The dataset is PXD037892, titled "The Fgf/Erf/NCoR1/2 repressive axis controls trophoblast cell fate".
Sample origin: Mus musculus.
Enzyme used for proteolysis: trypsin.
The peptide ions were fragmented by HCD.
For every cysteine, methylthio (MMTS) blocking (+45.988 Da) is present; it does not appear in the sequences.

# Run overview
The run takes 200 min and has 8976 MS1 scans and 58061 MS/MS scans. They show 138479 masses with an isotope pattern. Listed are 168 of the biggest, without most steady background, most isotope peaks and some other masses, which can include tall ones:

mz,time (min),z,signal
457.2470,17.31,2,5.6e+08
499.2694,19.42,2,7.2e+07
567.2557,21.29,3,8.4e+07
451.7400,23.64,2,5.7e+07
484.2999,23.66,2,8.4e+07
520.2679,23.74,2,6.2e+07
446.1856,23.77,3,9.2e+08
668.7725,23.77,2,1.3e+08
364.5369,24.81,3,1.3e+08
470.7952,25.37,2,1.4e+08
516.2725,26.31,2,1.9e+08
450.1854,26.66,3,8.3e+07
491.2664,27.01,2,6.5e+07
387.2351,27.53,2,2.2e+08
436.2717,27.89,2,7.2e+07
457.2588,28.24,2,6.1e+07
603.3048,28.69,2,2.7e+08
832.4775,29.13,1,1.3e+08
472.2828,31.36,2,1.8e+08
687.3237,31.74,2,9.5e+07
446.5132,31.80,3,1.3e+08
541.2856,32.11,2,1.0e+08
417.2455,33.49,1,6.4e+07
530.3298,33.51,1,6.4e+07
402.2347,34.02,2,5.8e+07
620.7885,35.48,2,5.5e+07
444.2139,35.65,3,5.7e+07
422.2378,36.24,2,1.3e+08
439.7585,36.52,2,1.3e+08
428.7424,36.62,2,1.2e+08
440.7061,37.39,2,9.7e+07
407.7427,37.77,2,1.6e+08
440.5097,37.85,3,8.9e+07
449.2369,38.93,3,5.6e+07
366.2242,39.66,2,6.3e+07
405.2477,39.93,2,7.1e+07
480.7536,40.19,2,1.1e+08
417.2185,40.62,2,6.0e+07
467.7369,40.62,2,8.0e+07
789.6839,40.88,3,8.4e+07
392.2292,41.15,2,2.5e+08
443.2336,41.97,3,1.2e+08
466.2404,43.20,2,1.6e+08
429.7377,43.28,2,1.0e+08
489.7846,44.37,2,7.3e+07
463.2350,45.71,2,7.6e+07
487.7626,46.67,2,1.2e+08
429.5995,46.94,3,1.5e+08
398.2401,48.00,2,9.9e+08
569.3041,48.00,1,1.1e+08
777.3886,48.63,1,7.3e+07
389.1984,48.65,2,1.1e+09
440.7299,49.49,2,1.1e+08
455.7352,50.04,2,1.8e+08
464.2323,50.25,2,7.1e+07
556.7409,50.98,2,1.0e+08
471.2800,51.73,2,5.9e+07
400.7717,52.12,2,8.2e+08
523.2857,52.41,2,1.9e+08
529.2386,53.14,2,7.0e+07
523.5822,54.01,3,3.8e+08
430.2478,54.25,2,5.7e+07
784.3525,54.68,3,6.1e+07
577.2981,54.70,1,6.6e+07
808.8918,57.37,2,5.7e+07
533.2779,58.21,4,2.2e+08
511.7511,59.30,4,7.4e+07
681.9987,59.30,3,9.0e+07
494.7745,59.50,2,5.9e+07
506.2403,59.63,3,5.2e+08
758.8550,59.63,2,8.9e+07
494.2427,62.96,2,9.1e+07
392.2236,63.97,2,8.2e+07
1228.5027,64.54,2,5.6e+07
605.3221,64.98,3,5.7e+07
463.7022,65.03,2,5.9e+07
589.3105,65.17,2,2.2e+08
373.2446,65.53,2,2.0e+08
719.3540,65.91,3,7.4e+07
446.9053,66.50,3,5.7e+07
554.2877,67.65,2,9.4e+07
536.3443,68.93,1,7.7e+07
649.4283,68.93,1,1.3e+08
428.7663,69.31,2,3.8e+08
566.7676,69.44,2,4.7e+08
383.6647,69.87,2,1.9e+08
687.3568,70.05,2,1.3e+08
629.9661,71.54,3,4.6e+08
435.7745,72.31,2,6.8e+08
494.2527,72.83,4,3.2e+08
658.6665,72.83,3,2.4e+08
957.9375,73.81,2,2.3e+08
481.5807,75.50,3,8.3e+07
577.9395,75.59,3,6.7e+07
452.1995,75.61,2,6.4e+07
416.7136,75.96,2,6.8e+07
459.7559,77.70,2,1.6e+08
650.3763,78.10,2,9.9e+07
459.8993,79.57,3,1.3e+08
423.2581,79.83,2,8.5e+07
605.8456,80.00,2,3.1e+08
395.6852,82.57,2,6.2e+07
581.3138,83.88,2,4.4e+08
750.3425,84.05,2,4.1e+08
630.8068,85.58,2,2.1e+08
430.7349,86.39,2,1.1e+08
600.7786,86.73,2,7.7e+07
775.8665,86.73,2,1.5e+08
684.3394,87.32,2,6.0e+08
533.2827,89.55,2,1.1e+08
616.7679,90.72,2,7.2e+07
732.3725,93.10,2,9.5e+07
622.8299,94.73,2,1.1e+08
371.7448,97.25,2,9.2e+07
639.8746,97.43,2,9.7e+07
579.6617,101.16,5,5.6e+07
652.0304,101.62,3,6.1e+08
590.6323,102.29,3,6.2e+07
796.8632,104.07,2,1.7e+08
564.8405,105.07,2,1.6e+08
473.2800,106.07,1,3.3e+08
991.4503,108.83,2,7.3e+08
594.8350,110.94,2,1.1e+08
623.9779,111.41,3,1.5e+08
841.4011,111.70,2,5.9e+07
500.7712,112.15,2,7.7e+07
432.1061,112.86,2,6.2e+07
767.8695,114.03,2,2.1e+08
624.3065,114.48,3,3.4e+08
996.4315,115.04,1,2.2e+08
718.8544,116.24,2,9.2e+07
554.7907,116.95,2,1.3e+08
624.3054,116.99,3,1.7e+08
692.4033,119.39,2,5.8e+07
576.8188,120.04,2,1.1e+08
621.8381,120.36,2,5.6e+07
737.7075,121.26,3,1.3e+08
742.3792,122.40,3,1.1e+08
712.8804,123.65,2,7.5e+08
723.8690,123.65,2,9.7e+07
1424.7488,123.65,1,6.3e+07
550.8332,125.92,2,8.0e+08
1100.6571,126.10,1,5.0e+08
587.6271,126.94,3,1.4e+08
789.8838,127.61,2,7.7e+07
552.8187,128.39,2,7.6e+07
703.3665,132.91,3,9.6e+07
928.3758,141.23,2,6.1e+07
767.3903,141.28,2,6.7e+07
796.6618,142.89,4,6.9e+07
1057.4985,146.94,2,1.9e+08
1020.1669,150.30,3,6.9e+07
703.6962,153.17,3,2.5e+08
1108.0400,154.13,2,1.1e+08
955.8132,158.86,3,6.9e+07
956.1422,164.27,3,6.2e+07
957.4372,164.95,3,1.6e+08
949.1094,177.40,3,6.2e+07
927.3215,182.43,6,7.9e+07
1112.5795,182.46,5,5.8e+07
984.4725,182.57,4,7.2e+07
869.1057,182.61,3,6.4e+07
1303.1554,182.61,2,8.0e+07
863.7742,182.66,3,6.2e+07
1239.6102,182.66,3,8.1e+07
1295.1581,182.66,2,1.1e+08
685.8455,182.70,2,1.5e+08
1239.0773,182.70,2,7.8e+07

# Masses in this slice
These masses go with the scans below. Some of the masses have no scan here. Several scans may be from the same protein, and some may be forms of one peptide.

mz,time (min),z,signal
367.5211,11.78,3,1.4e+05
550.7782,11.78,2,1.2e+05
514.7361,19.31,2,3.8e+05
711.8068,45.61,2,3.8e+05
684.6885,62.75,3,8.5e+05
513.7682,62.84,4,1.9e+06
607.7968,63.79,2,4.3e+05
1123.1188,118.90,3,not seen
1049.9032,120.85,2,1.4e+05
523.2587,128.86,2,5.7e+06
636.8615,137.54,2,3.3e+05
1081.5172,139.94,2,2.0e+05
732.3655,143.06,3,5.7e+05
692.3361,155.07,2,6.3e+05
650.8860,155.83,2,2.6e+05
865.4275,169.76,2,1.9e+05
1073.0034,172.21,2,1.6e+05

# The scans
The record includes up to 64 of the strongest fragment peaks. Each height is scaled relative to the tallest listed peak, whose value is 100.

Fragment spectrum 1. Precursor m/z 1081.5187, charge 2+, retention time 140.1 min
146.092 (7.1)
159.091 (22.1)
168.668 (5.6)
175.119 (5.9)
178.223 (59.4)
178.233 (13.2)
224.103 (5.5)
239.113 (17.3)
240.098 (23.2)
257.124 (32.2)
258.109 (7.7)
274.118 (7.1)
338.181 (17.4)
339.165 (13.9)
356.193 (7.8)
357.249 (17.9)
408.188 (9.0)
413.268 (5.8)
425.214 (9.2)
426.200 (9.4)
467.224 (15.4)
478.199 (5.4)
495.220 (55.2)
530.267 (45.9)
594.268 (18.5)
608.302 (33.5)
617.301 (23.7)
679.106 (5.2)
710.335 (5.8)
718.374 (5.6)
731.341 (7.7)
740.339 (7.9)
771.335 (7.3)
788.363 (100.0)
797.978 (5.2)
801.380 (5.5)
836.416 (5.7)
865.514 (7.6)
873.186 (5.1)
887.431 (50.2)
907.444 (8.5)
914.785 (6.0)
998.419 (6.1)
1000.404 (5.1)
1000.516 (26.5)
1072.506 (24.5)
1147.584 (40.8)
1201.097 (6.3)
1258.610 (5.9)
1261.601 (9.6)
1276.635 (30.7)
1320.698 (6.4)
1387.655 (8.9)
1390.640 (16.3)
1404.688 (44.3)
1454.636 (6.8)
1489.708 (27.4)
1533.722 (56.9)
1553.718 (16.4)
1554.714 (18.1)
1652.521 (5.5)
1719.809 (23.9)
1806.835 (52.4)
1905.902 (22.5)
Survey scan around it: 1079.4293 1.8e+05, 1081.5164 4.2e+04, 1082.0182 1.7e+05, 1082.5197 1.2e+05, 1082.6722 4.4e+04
Putative peptide: QQVSWEQEFLVGNSPGGSGR
Chance of being right: 0.99
Source protein: Spindlin interactor and repressor of chromatin-binding protein (Spindoc, Q05AH6)
Annotation:
175.119: y1
530.267: y6
617.301: y7
731.341: y8
788.363: y9
887.431: y10
1000.516: y11
1147.584: y12
1276.635: y13
1404.688: y14
1533.722: y15
1719.809: y16
1806.835: y17
1905.902: y18
257.124: b2
356.193: b3
771.335: y9-NH3
1258.610: y13-H2O
1387.655: y14-NH3
239.113: b2-H2O
240.098: b2-NH3
338.181: b3-H2O
339.165: b3-NH3
425.214: b4-H2O
426.200: b4-NH3
740.339: b6-H2O
998.419: b8-NH3
1072.506: precursor-H2O²⁺
258.109: EQ internal
274.118: SW internal
159.091: W immonium

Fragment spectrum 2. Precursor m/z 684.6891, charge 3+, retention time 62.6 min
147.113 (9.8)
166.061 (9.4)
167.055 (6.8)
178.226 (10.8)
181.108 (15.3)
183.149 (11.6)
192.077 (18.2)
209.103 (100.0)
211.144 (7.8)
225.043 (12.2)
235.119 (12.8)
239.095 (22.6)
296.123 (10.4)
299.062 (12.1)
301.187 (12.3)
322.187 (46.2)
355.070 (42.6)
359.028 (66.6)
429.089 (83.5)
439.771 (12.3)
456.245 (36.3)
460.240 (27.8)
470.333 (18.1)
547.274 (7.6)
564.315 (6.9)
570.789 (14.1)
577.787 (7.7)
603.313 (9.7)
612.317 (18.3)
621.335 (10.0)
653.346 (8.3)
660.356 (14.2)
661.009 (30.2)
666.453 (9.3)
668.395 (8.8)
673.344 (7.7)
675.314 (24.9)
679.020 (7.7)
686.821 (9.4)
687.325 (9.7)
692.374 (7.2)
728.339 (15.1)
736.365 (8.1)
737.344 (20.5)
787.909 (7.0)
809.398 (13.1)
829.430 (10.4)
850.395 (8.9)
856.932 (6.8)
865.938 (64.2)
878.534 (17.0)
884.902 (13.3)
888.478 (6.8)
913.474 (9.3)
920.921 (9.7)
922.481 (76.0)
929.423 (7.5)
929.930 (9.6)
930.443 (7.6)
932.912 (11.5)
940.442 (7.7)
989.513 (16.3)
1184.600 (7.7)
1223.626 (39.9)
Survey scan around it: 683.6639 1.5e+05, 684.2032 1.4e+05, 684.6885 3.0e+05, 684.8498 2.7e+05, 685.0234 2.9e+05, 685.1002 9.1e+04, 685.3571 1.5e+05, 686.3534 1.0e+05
Putative peptide: AHILEQHPHTLDLSPSEK
Chance of being right: 0.99
Source protein: Spindlin interactor and repressor of chromatin-binding protein (Spindoc, Q05AH6)
Annotation:
147.113: y1
460.240: y4
547.274: y5
660.356: y6
989.513: y9
1223.626: y11
612.317: y11²⁺
809.398: y14²⁺
865.938: y15²⁺
922.481: y16²⁺
661.009: y17³⁺
209.103: b2
322.187: b3
564.315: b5
692.374: b6
829.430: b7
603.313: y11-H2O²⁺
736.365: y13-NH3²⁺
856.932: y15-H2O²⁺
913.474: y16-H2O²⁺
787.909: b14-H2O²⁺
181.108: a2
235.119: HP internal

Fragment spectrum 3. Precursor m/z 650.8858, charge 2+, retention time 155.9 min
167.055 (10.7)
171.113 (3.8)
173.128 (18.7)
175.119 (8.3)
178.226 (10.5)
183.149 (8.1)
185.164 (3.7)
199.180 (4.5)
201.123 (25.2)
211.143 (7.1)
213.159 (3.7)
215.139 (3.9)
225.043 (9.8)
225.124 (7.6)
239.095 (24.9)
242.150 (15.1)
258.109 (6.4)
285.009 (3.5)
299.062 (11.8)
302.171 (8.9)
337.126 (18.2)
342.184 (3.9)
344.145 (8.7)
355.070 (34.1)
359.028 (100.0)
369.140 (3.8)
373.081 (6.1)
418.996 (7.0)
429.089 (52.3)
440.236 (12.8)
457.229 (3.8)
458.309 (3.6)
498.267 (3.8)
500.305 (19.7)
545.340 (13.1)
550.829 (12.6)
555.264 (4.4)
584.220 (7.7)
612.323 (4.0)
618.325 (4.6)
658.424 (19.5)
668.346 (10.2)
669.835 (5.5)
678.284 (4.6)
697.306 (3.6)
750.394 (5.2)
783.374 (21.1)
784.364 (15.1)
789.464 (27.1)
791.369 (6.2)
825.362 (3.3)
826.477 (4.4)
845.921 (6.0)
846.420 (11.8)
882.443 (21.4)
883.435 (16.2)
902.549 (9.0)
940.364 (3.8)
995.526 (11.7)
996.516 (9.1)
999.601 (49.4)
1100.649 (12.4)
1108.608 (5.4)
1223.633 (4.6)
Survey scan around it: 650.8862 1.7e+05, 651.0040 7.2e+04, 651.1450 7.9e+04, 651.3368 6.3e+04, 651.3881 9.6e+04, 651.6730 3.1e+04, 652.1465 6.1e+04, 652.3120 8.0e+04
Putative peptide: SITPLMLSGIIR
Chance of being right: 0.99
Source protein: Lysine-specific demethylase 2B (Kdm2b, Q6P1G2)
Annotation:
175.119: y1
458.309: y4
545.340: y5
658.424: y6
789.464: y7
902.549: y8
999.601: y9
500.305: y9²⁺
1100.649: y10
550.829: y10²⁺
201.123: b2
302.171: b3
173.128: a2
342.184: PLM internal
Apparently also in the isolation window: LQQELDDLLVDLDHQR, 3+, precursor 650.67. Ions: b2 242.150, y3 440.236, y4 555.264, y5 668.346, y6 783.374, y7 882.443, y8 995.526, y9 1108.608, y10 1223.633

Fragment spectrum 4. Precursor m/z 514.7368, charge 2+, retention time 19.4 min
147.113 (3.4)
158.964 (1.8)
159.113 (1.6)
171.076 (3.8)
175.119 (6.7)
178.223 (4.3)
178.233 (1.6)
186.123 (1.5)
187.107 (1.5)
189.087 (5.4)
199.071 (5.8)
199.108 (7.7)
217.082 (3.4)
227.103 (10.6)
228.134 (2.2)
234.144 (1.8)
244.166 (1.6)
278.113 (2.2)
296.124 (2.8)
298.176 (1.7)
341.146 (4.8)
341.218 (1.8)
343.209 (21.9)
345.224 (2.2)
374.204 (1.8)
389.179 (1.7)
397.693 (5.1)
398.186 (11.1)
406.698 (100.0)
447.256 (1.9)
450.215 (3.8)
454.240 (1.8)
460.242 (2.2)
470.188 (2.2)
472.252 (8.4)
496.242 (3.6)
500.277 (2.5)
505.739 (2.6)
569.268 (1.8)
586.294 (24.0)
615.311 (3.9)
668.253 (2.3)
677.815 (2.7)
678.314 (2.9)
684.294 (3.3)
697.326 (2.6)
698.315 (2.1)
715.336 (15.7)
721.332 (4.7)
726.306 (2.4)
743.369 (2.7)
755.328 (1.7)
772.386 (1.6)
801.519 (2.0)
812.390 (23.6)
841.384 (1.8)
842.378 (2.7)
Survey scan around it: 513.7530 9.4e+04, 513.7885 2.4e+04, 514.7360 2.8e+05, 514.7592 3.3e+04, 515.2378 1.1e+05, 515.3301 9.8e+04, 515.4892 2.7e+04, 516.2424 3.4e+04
Putative peptide: ESPENEPAR
Chance of being right: 0.99
Source protein: Spindlin interactor and repressor of chromatin-binding protein (Spindoc, Q05AH6)
Annotation:
175.119: y1
343.209: y3
472.252: y4
586.294: y5
715.336: y6
812.390: y7
406.698: y7²⁺
450.215: y8²⁺
217.082: b2
454.240: y4-H2O
569.268: y5-NH3
697.326: y6-H2O
698.315: y6-NH3
397.693: y7-H2O²⁺
398.186: y7-NH3²⁺
199.071: b2-H2O
296.124: b3-H2O
668.253: b6-H2O
189.087: a2
199.108: PE-CO internal
227.103: PE internal
341.146: PEN internal
470.188: PENE internal

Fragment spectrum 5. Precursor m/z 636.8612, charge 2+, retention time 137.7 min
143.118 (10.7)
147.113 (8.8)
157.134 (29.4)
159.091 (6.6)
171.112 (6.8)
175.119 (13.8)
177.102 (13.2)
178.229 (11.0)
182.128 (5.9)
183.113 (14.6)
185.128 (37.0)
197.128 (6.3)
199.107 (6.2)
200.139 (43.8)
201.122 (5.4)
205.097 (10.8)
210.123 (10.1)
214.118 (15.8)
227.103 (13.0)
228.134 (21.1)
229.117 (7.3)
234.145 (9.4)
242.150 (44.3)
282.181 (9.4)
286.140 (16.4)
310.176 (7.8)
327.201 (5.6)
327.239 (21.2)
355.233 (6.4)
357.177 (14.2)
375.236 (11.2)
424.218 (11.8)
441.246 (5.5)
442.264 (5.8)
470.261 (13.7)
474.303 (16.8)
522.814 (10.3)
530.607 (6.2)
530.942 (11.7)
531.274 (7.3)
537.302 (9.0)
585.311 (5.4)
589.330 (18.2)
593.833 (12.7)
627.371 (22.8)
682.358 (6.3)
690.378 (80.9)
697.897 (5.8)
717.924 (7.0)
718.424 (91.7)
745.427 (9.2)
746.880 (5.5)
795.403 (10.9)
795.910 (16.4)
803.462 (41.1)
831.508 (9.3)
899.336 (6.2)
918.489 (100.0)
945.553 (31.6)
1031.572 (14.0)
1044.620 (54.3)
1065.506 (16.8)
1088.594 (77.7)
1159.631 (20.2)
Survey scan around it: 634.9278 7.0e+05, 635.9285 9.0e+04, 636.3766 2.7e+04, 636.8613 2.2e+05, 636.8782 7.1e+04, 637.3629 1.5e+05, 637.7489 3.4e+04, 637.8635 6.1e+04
Putative peptide: LAGLDITDVSLR
Chance of being right: 0.99
Source protein: Lysine-specific demethylase 2B (Kdm2b, Q6P1G2)
Annotation:
175.119: y1
375.236: y3
474.303: y4
589.330: y5
690.378: y6
803.462: y7
918.489: y8
1031.572: y9
1088.594: y10
1159.631: y11
185.128: b2
242.150: b3
355.233: b4
470.261: b5
157.134: a2
327.239: a4
442.264: a5
143.118: GL-CO internal
171.112: GL internal
183.113: SL-H2O internal
201.122: SL internal
229.117: LD internal
286.140: GLD internal
357.177: AGLD internal
Apparently also in the isolation window: QVVNIPSFIVR, 2+, precursor 636.38. Ions: b2 228.134, b3 327.201, b4 441.246, y6 718.424, y7 831.508, y8 945.553, y9 1044.620

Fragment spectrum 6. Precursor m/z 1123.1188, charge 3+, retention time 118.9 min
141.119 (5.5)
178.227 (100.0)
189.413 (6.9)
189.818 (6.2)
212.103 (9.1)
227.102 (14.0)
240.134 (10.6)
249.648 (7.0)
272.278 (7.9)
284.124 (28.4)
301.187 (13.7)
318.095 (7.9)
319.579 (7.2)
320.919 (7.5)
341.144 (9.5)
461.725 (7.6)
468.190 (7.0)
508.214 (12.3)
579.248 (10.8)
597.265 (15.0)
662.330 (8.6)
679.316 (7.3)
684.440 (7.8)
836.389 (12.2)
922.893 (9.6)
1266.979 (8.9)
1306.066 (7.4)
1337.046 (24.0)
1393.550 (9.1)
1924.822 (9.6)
Putative peptide: not identified

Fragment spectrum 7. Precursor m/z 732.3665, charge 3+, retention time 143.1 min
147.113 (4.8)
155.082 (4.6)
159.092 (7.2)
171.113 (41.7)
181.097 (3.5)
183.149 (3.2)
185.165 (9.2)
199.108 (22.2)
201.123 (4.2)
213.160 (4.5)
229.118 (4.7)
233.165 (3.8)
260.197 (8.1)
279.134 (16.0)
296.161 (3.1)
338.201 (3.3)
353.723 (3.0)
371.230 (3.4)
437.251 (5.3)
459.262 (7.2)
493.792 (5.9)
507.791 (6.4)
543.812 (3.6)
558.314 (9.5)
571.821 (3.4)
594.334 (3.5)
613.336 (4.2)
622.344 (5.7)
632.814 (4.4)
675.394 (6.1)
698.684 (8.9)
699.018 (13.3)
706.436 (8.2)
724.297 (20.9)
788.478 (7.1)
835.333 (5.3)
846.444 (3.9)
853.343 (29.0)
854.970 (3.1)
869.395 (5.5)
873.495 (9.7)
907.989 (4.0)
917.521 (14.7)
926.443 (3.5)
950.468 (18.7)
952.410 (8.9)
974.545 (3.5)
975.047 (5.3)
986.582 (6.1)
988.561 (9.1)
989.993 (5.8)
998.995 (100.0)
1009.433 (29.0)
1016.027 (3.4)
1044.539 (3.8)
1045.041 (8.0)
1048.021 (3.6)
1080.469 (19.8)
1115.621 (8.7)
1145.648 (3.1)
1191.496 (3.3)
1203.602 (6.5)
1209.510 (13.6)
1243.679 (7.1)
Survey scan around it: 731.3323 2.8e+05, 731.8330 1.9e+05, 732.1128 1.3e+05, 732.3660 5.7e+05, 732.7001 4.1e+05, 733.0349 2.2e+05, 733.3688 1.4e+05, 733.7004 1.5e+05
Putative peptide: TPPPRPNLLEAGVEGCEELK
Chance of being right: 0.99
Source protein: Spindlin interactor and repressor of chromatin-binding protein (Spindoc, Q05AH6)
Annotation:
147.113: y1
260.197: y2
724.297: y6
853.343: y7
952.410: y8
1009.433: y9
1080.469: y10
1209.510: y11
950.468: y17²⁺
998.995: y18²⁺
698.684: y19³⁺
199.108: b2
296.161: b3
873.495: b8
437.251: b8²⁺
986.582: b9
493.792: b9²⁺
1115.621: b10
558.314: b10²⁺
1243.679: b12
622.344: b12²⁺
371.230: y3-H2O
835.333: y7-H2O
1191.496: y11-H2O
989.993: y18-H2O²⁺
181.097: b2-H2O
613.336: b12-H2O²⁺
171.113: a2
201.123: VE-CO internal
229.118: VE internal
675.394: PPRPNL internal
699.018: y19³⁺ 13C

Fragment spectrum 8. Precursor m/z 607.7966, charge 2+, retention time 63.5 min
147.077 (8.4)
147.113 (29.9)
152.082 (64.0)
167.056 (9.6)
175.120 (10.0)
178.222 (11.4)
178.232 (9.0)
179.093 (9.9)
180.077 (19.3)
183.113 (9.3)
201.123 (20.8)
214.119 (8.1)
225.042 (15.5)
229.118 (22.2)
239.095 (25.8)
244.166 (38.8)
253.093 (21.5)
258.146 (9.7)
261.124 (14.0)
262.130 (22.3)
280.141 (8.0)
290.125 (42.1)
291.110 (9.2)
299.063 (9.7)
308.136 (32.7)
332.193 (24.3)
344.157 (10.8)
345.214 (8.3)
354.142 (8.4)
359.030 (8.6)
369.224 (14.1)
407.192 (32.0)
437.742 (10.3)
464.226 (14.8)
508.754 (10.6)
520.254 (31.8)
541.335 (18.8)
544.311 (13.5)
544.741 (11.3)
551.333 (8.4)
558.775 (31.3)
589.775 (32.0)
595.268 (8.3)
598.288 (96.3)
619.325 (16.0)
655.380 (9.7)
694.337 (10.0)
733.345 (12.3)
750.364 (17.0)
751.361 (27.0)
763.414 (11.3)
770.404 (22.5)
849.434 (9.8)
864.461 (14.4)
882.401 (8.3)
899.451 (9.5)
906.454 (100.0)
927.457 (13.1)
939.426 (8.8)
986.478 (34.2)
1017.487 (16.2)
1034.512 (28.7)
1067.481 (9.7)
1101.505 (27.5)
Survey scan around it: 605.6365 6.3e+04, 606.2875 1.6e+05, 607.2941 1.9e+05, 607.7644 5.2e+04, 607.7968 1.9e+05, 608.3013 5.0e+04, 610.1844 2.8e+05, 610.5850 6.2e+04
Putative peptide: LDSEDNPSLPK
Chance of being right: 0.99
Source protein: Spindlin interactor and repressor of chromatin-binding protein (Spindoc, Q05AH6)
Annotation:
147.113: y1
244.166: y2
541.335: y5
655.380: y6
770.404: y7
899.451: y8
986.478: y9
1101.505: y10
229.118: b2
201.123: a2

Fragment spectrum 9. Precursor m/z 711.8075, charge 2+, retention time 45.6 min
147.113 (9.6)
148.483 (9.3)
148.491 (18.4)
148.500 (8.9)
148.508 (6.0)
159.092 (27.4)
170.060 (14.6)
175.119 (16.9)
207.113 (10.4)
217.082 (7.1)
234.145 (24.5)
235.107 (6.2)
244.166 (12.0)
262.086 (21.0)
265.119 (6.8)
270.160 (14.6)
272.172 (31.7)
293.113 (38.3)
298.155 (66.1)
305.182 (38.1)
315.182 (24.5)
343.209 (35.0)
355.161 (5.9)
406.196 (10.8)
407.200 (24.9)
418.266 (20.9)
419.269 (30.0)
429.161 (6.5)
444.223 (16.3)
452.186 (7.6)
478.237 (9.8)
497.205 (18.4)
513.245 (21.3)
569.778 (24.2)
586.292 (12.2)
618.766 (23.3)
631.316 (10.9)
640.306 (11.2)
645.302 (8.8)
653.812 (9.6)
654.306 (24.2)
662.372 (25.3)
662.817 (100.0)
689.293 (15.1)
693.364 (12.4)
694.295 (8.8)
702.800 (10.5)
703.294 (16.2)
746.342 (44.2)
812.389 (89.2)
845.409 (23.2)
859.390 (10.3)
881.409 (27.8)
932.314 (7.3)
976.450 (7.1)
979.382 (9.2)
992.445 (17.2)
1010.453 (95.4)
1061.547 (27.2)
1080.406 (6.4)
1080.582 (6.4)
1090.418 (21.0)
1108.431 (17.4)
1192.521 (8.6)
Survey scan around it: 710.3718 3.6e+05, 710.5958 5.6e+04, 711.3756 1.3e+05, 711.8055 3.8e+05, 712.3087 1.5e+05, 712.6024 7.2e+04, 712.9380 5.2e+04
Relative to scan 4, this peptide measures about 394.14 Da heavier. Shared peaks include scan 4's y1, y3, y5 and y7.
Putative peptide: WKES(+79.97)PENEPAR
Chance of being right: 0.99
Source protein: Spindlin interactor and repressor of chromatin-binding protein (Spindoc, Q05AH6)
Annotation:
175.119: y1
343.209: y3
586.292: y5
812.389: y7
979.382: y8
1108.431: y9
618.766: y10²⁺
315.182: b2
444.223: b3
1080.406: b8
881.409: y8-H3PO4
1010.453: y9-H3PO4
1090.418: y9-H2O
569.778: y10-H3PO4²⁺
298.155: b2-NH3
513.245: b4-H3PO4
662.817: precursor-H3PO4²⁺
702.800: precursor-H2O²⁺
703.294: precursor-NH3²⁺
159.092: W immonium

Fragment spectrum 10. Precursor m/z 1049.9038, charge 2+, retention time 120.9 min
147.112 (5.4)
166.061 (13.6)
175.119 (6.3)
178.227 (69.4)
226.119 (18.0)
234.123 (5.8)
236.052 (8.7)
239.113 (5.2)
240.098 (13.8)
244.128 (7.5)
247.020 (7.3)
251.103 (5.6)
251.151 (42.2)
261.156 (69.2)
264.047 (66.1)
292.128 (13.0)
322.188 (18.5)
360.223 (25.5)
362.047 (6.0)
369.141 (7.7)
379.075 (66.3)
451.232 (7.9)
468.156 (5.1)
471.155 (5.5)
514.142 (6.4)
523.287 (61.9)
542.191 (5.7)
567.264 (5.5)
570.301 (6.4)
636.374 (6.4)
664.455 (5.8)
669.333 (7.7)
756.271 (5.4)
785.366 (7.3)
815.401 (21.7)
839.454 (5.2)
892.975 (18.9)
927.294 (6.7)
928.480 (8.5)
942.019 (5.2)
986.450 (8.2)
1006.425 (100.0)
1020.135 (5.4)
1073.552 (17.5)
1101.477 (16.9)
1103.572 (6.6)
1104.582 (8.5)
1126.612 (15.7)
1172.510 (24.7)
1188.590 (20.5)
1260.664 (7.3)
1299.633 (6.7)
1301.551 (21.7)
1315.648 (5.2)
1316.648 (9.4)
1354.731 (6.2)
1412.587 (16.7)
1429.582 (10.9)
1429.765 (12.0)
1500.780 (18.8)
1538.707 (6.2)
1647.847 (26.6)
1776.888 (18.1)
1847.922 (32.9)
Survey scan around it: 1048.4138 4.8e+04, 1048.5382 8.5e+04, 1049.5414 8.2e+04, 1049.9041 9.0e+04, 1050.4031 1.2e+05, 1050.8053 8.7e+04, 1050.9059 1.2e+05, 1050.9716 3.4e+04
Putative peptide: NCDYQQEADNSCIYVNK
Chance of being right: 0.99
Source protein: DNA-directed RNA polymerase II subunit RPB9 (Polr2i, P60898)
Annotation:
147.112: y1
261.156: y2
360.223: y3
523.287: y4
636.374: y5
785.366: y6
986.450: y8
1101.477: y9
1172.510: y10
1301.551: y11
264.047: b2
379.075: b3
927.294: b7
244.128: y2-NH3
1412.587: y12-NH3
247.020: b2-NH3
362.047: b3-NH3
236.052: a2
292.128: YQ internal

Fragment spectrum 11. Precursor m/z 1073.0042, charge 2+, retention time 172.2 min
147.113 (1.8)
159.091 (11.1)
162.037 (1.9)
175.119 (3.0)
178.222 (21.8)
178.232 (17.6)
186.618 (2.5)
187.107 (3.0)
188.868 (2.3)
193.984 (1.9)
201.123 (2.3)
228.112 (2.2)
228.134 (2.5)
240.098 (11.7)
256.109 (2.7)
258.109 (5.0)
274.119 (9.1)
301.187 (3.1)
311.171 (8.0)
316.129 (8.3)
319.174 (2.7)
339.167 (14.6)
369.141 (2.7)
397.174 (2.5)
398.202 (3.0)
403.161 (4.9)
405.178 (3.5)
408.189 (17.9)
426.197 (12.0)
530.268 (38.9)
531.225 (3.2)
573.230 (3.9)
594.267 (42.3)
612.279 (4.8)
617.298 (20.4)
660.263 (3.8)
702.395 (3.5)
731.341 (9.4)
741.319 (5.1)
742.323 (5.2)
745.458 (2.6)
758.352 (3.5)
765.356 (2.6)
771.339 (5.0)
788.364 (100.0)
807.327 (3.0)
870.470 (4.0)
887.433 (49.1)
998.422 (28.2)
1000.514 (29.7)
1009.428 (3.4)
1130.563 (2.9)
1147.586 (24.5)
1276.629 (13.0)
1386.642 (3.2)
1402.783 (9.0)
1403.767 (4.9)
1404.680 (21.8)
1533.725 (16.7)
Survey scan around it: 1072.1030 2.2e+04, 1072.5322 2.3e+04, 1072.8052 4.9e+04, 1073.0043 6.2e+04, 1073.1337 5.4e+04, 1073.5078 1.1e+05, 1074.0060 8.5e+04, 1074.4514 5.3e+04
Against scan 1, the neutral mass is about 17.03 Da lighter. The peaks in common include scan 1's y8, y9, y10, y11, y12, y13, y14 and y15. Shifted by that mass: scan 1's b2 to 240.098, b3 to 339.167.
Putative peptide: (-17.03)-QQVSWEQEFLVGNSPGGSGR
Chance of being right: 0.99
Source protein: Spindlin interactor and repressor of chromatin-binding protein (Spindoc, Q05AH6)
Annotation:
175.119: y1
319.174: y3
530.268: y6
617.298: y7
731.341: y8
788.364: y9
887.433: y10
1000.514: y11
1147.586: y12
1276.629: y13
1404.680: y14
1533.725: y15
240.098: b2
339.167: b3
426.197: b4
612.279: b5
741.319: b6
998.422: b8
771.339: y9-NH3
1130.563: y12-NH3
408.189: b4-H2O
594.267: b5-H2O
311.171: a3
398.202: a4
187.107: VS internal
228.134: QV internal
256.109: SW-H2O internal
258.109: EQ internal
274.119: SW internal
316.129: WE internal
403.161: SWE internal
405.178: QEF internal
573.230: WEQE internal
159.091: W immonium

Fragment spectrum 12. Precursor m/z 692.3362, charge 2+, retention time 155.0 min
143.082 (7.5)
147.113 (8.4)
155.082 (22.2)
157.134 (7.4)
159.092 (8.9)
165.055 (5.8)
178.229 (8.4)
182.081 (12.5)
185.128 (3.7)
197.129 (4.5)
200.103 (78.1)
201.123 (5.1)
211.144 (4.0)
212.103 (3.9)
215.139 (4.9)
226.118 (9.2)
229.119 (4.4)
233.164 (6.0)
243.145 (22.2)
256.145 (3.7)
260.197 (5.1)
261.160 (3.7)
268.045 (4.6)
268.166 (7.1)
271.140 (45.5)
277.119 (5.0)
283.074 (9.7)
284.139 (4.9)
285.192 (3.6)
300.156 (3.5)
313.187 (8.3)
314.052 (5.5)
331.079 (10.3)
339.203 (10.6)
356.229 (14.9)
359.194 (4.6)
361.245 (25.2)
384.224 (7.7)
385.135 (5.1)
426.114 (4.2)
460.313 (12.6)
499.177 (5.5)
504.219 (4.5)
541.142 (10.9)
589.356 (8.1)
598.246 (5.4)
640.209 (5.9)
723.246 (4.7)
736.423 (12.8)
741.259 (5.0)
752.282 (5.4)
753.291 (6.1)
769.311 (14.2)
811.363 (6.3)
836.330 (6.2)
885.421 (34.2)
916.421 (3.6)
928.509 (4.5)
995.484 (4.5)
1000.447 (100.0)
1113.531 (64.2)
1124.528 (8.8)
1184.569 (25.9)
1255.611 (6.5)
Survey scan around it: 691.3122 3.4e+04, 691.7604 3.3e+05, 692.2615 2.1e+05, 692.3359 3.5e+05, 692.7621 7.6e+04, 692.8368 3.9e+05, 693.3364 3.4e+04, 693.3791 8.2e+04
Putative peptide: GAAALDCFEVTLK
Chance of being right: 0.99
Source protein: Spindlin interactor and repressor of chromatin-binding protein (Spindoc, Q05AH6)
Annotation:
147.113: y1
260.197: y2
361.245: y3
460.313: y4
589.356: y5
736.423: y6
885.421: y7
1000.447: y8
1113.531: y9
1184.569: y10
1255.611: y11
200.103: b3
271.140: b4
384.224: b5
243.145: a4
356.229: a5
143.082: AA internal
157.134: AL-CO internal
185.128: AL internal
197.129: TL-H2O internal
201.123: VT internal
215.139: TL internal
229.119: LD internal
277.119: FE internal
300.156: ALD internal
426.114: CFE internal
541.142: DCFE internal

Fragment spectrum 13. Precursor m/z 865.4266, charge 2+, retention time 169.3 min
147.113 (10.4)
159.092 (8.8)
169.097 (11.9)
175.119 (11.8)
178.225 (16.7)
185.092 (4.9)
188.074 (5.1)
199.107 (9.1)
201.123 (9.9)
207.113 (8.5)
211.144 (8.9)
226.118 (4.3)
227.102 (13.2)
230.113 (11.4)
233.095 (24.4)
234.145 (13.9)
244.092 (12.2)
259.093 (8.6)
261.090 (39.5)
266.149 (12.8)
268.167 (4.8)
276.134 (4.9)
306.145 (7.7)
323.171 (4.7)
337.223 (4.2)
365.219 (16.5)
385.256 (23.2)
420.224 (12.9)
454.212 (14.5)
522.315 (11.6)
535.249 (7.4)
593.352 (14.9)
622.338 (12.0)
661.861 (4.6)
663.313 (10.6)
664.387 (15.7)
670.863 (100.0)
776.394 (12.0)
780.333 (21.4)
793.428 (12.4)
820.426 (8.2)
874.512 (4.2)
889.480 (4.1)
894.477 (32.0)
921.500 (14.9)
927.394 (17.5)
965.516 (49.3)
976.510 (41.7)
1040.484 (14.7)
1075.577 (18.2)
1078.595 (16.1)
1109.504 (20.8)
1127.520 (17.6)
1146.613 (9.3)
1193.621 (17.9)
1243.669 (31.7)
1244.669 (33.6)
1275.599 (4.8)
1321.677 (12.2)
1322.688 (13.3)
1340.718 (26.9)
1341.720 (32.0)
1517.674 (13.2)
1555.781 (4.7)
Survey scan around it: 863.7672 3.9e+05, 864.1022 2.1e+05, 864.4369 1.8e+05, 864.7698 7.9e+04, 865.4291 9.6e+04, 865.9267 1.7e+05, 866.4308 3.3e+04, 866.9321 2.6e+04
Putative peptide: MEEPPAVSLLQDWSK
Chance of being right: 0.99
Source protein: Spindlin interactor and repressor of chromatin-binding protein (Spindoc, Q05AH6)
Annotation:
147.113: y1
234.145: y2
420.224: y3
535.249: y4
663.313: y5
776.394: y6
889.480: y7
976.510: y8
1075.577: y9
1146.613: y10
1243.669: y11
622.338: y11²⁺
1340.718: y12
670.863: y12²⁺
261.090: b2
661.861: y12-H2O²⁺
233.095: a2
266.149: PPA internal
268.167: PAV internal
365.219: PPAV internal
159.092: W immonium
1244.669: y11 13C
1341.720: y12 13C

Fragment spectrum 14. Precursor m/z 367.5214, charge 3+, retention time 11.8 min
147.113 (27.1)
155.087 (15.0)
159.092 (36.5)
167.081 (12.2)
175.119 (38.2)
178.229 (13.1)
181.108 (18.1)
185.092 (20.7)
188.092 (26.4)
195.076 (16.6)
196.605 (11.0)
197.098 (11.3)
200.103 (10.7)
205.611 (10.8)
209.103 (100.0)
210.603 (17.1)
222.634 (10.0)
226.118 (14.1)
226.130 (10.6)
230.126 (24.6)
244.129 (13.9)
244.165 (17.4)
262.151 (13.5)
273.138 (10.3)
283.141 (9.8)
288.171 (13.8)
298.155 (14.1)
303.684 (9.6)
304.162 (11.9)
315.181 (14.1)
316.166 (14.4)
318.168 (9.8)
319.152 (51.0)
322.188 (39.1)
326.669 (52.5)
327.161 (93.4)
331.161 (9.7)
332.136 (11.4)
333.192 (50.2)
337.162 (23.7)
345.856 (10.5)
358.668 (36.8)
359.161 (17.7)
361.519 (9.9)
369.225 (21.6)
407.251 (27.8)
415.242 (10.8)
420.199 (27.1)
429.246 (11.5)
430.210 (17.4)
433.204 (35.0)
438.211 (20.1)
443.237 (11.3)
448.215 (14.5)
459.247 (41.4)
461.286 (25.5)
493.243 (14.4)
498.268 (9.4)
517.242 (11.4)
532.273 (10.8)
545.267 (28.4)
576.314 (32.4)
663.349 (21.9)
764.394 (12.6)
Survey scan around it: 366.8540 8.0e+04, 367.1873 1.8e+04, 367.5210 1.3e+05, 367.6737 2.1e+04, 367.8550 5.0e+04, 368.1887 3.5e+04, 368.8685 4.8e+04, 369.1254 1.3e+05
Putative peptide: HAQTSDKWK
Chance of being right: 0.99
Source protein: Nucleolar complex protein 4 homolog (Noc4l, Q8BHY2)
Annotation:
147.113: y1
333.192: y2
461.286: y3
576.314: y4
663.349: y5
764.394: y6
298.155: y7³⁺
209.103: b2
337.162: b3
438.211: b4
315.181: y2-H2O
316.166: y2-NH3
222.634: y3-NH3²⁺
319.152: b3-H2O
420.199: b4-H2O
210.603: b4-H2O²⁺
181.108: a2
361.519: precursor-H2O³⁺
331.161: SDK internal
430.210: DKW internal
517.242: SDKW internal
159.092: W immonium

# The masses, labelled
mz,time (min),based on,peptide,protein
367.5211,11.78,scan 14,HAQTSDKWK,Noc4l
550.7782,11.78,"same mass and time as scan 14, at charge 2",HAQTSDKWK,Noc4l
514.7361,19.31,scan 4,ESPENEPAR,Spindoc
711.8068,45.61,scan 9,WKES(+79.97)PENEPAR,Spindoc
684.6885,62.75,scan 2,AHILEQHPHTLDLSPSEK,Spindoc
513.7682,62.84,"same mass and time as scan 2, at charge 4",AHILEQHPHTLDLSPSEK,Spindoc
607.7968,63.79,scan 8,LDSEDNPSLPK,Spindoc
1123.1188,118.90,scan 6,unknown,-
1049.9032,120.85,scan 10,NCDYQQEADNSCIYVNK,Polr2i
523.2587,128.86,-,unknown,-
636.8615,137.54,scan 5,LAGLDITDVSLR,Kdm2b
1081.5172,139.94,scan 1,QQVSWEQEFLVGNSPGGSGR,Spindoc
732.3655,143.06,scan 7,TPPPRPNLLEAGVEGCEELK,Spindoc
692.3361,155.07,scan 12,GAAALDCFEVTLK,Spindoc
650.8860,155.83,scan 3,SITPLMLSGIIR,Kdm2b
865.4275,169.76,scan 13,MEEPPAVSLLQDWSK,Spindoc
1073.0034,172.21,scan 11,(-17.03)-QQVSWEQEFLVGNSPGGSGR,Spindoc

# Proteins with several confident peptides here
- Scans 1, 2, 4, 7, 8, 9, 11, 12 and 13: 8 peptides of Spindlin interactor and repressor of chromatin-binding protein (Spindoc, Q05AH6). These scans cover residues 7-19, 50-89, 109-126, 180-190, 220-230 and 330-344 of its 381 residues.
- Scans 3 and 5: 2 peptides of Lysine-specific demethylase 2B (Kdm2b, Q6P1G2). These scans cover residues 1085-1096 and 1193-1204 of its 1309 residues.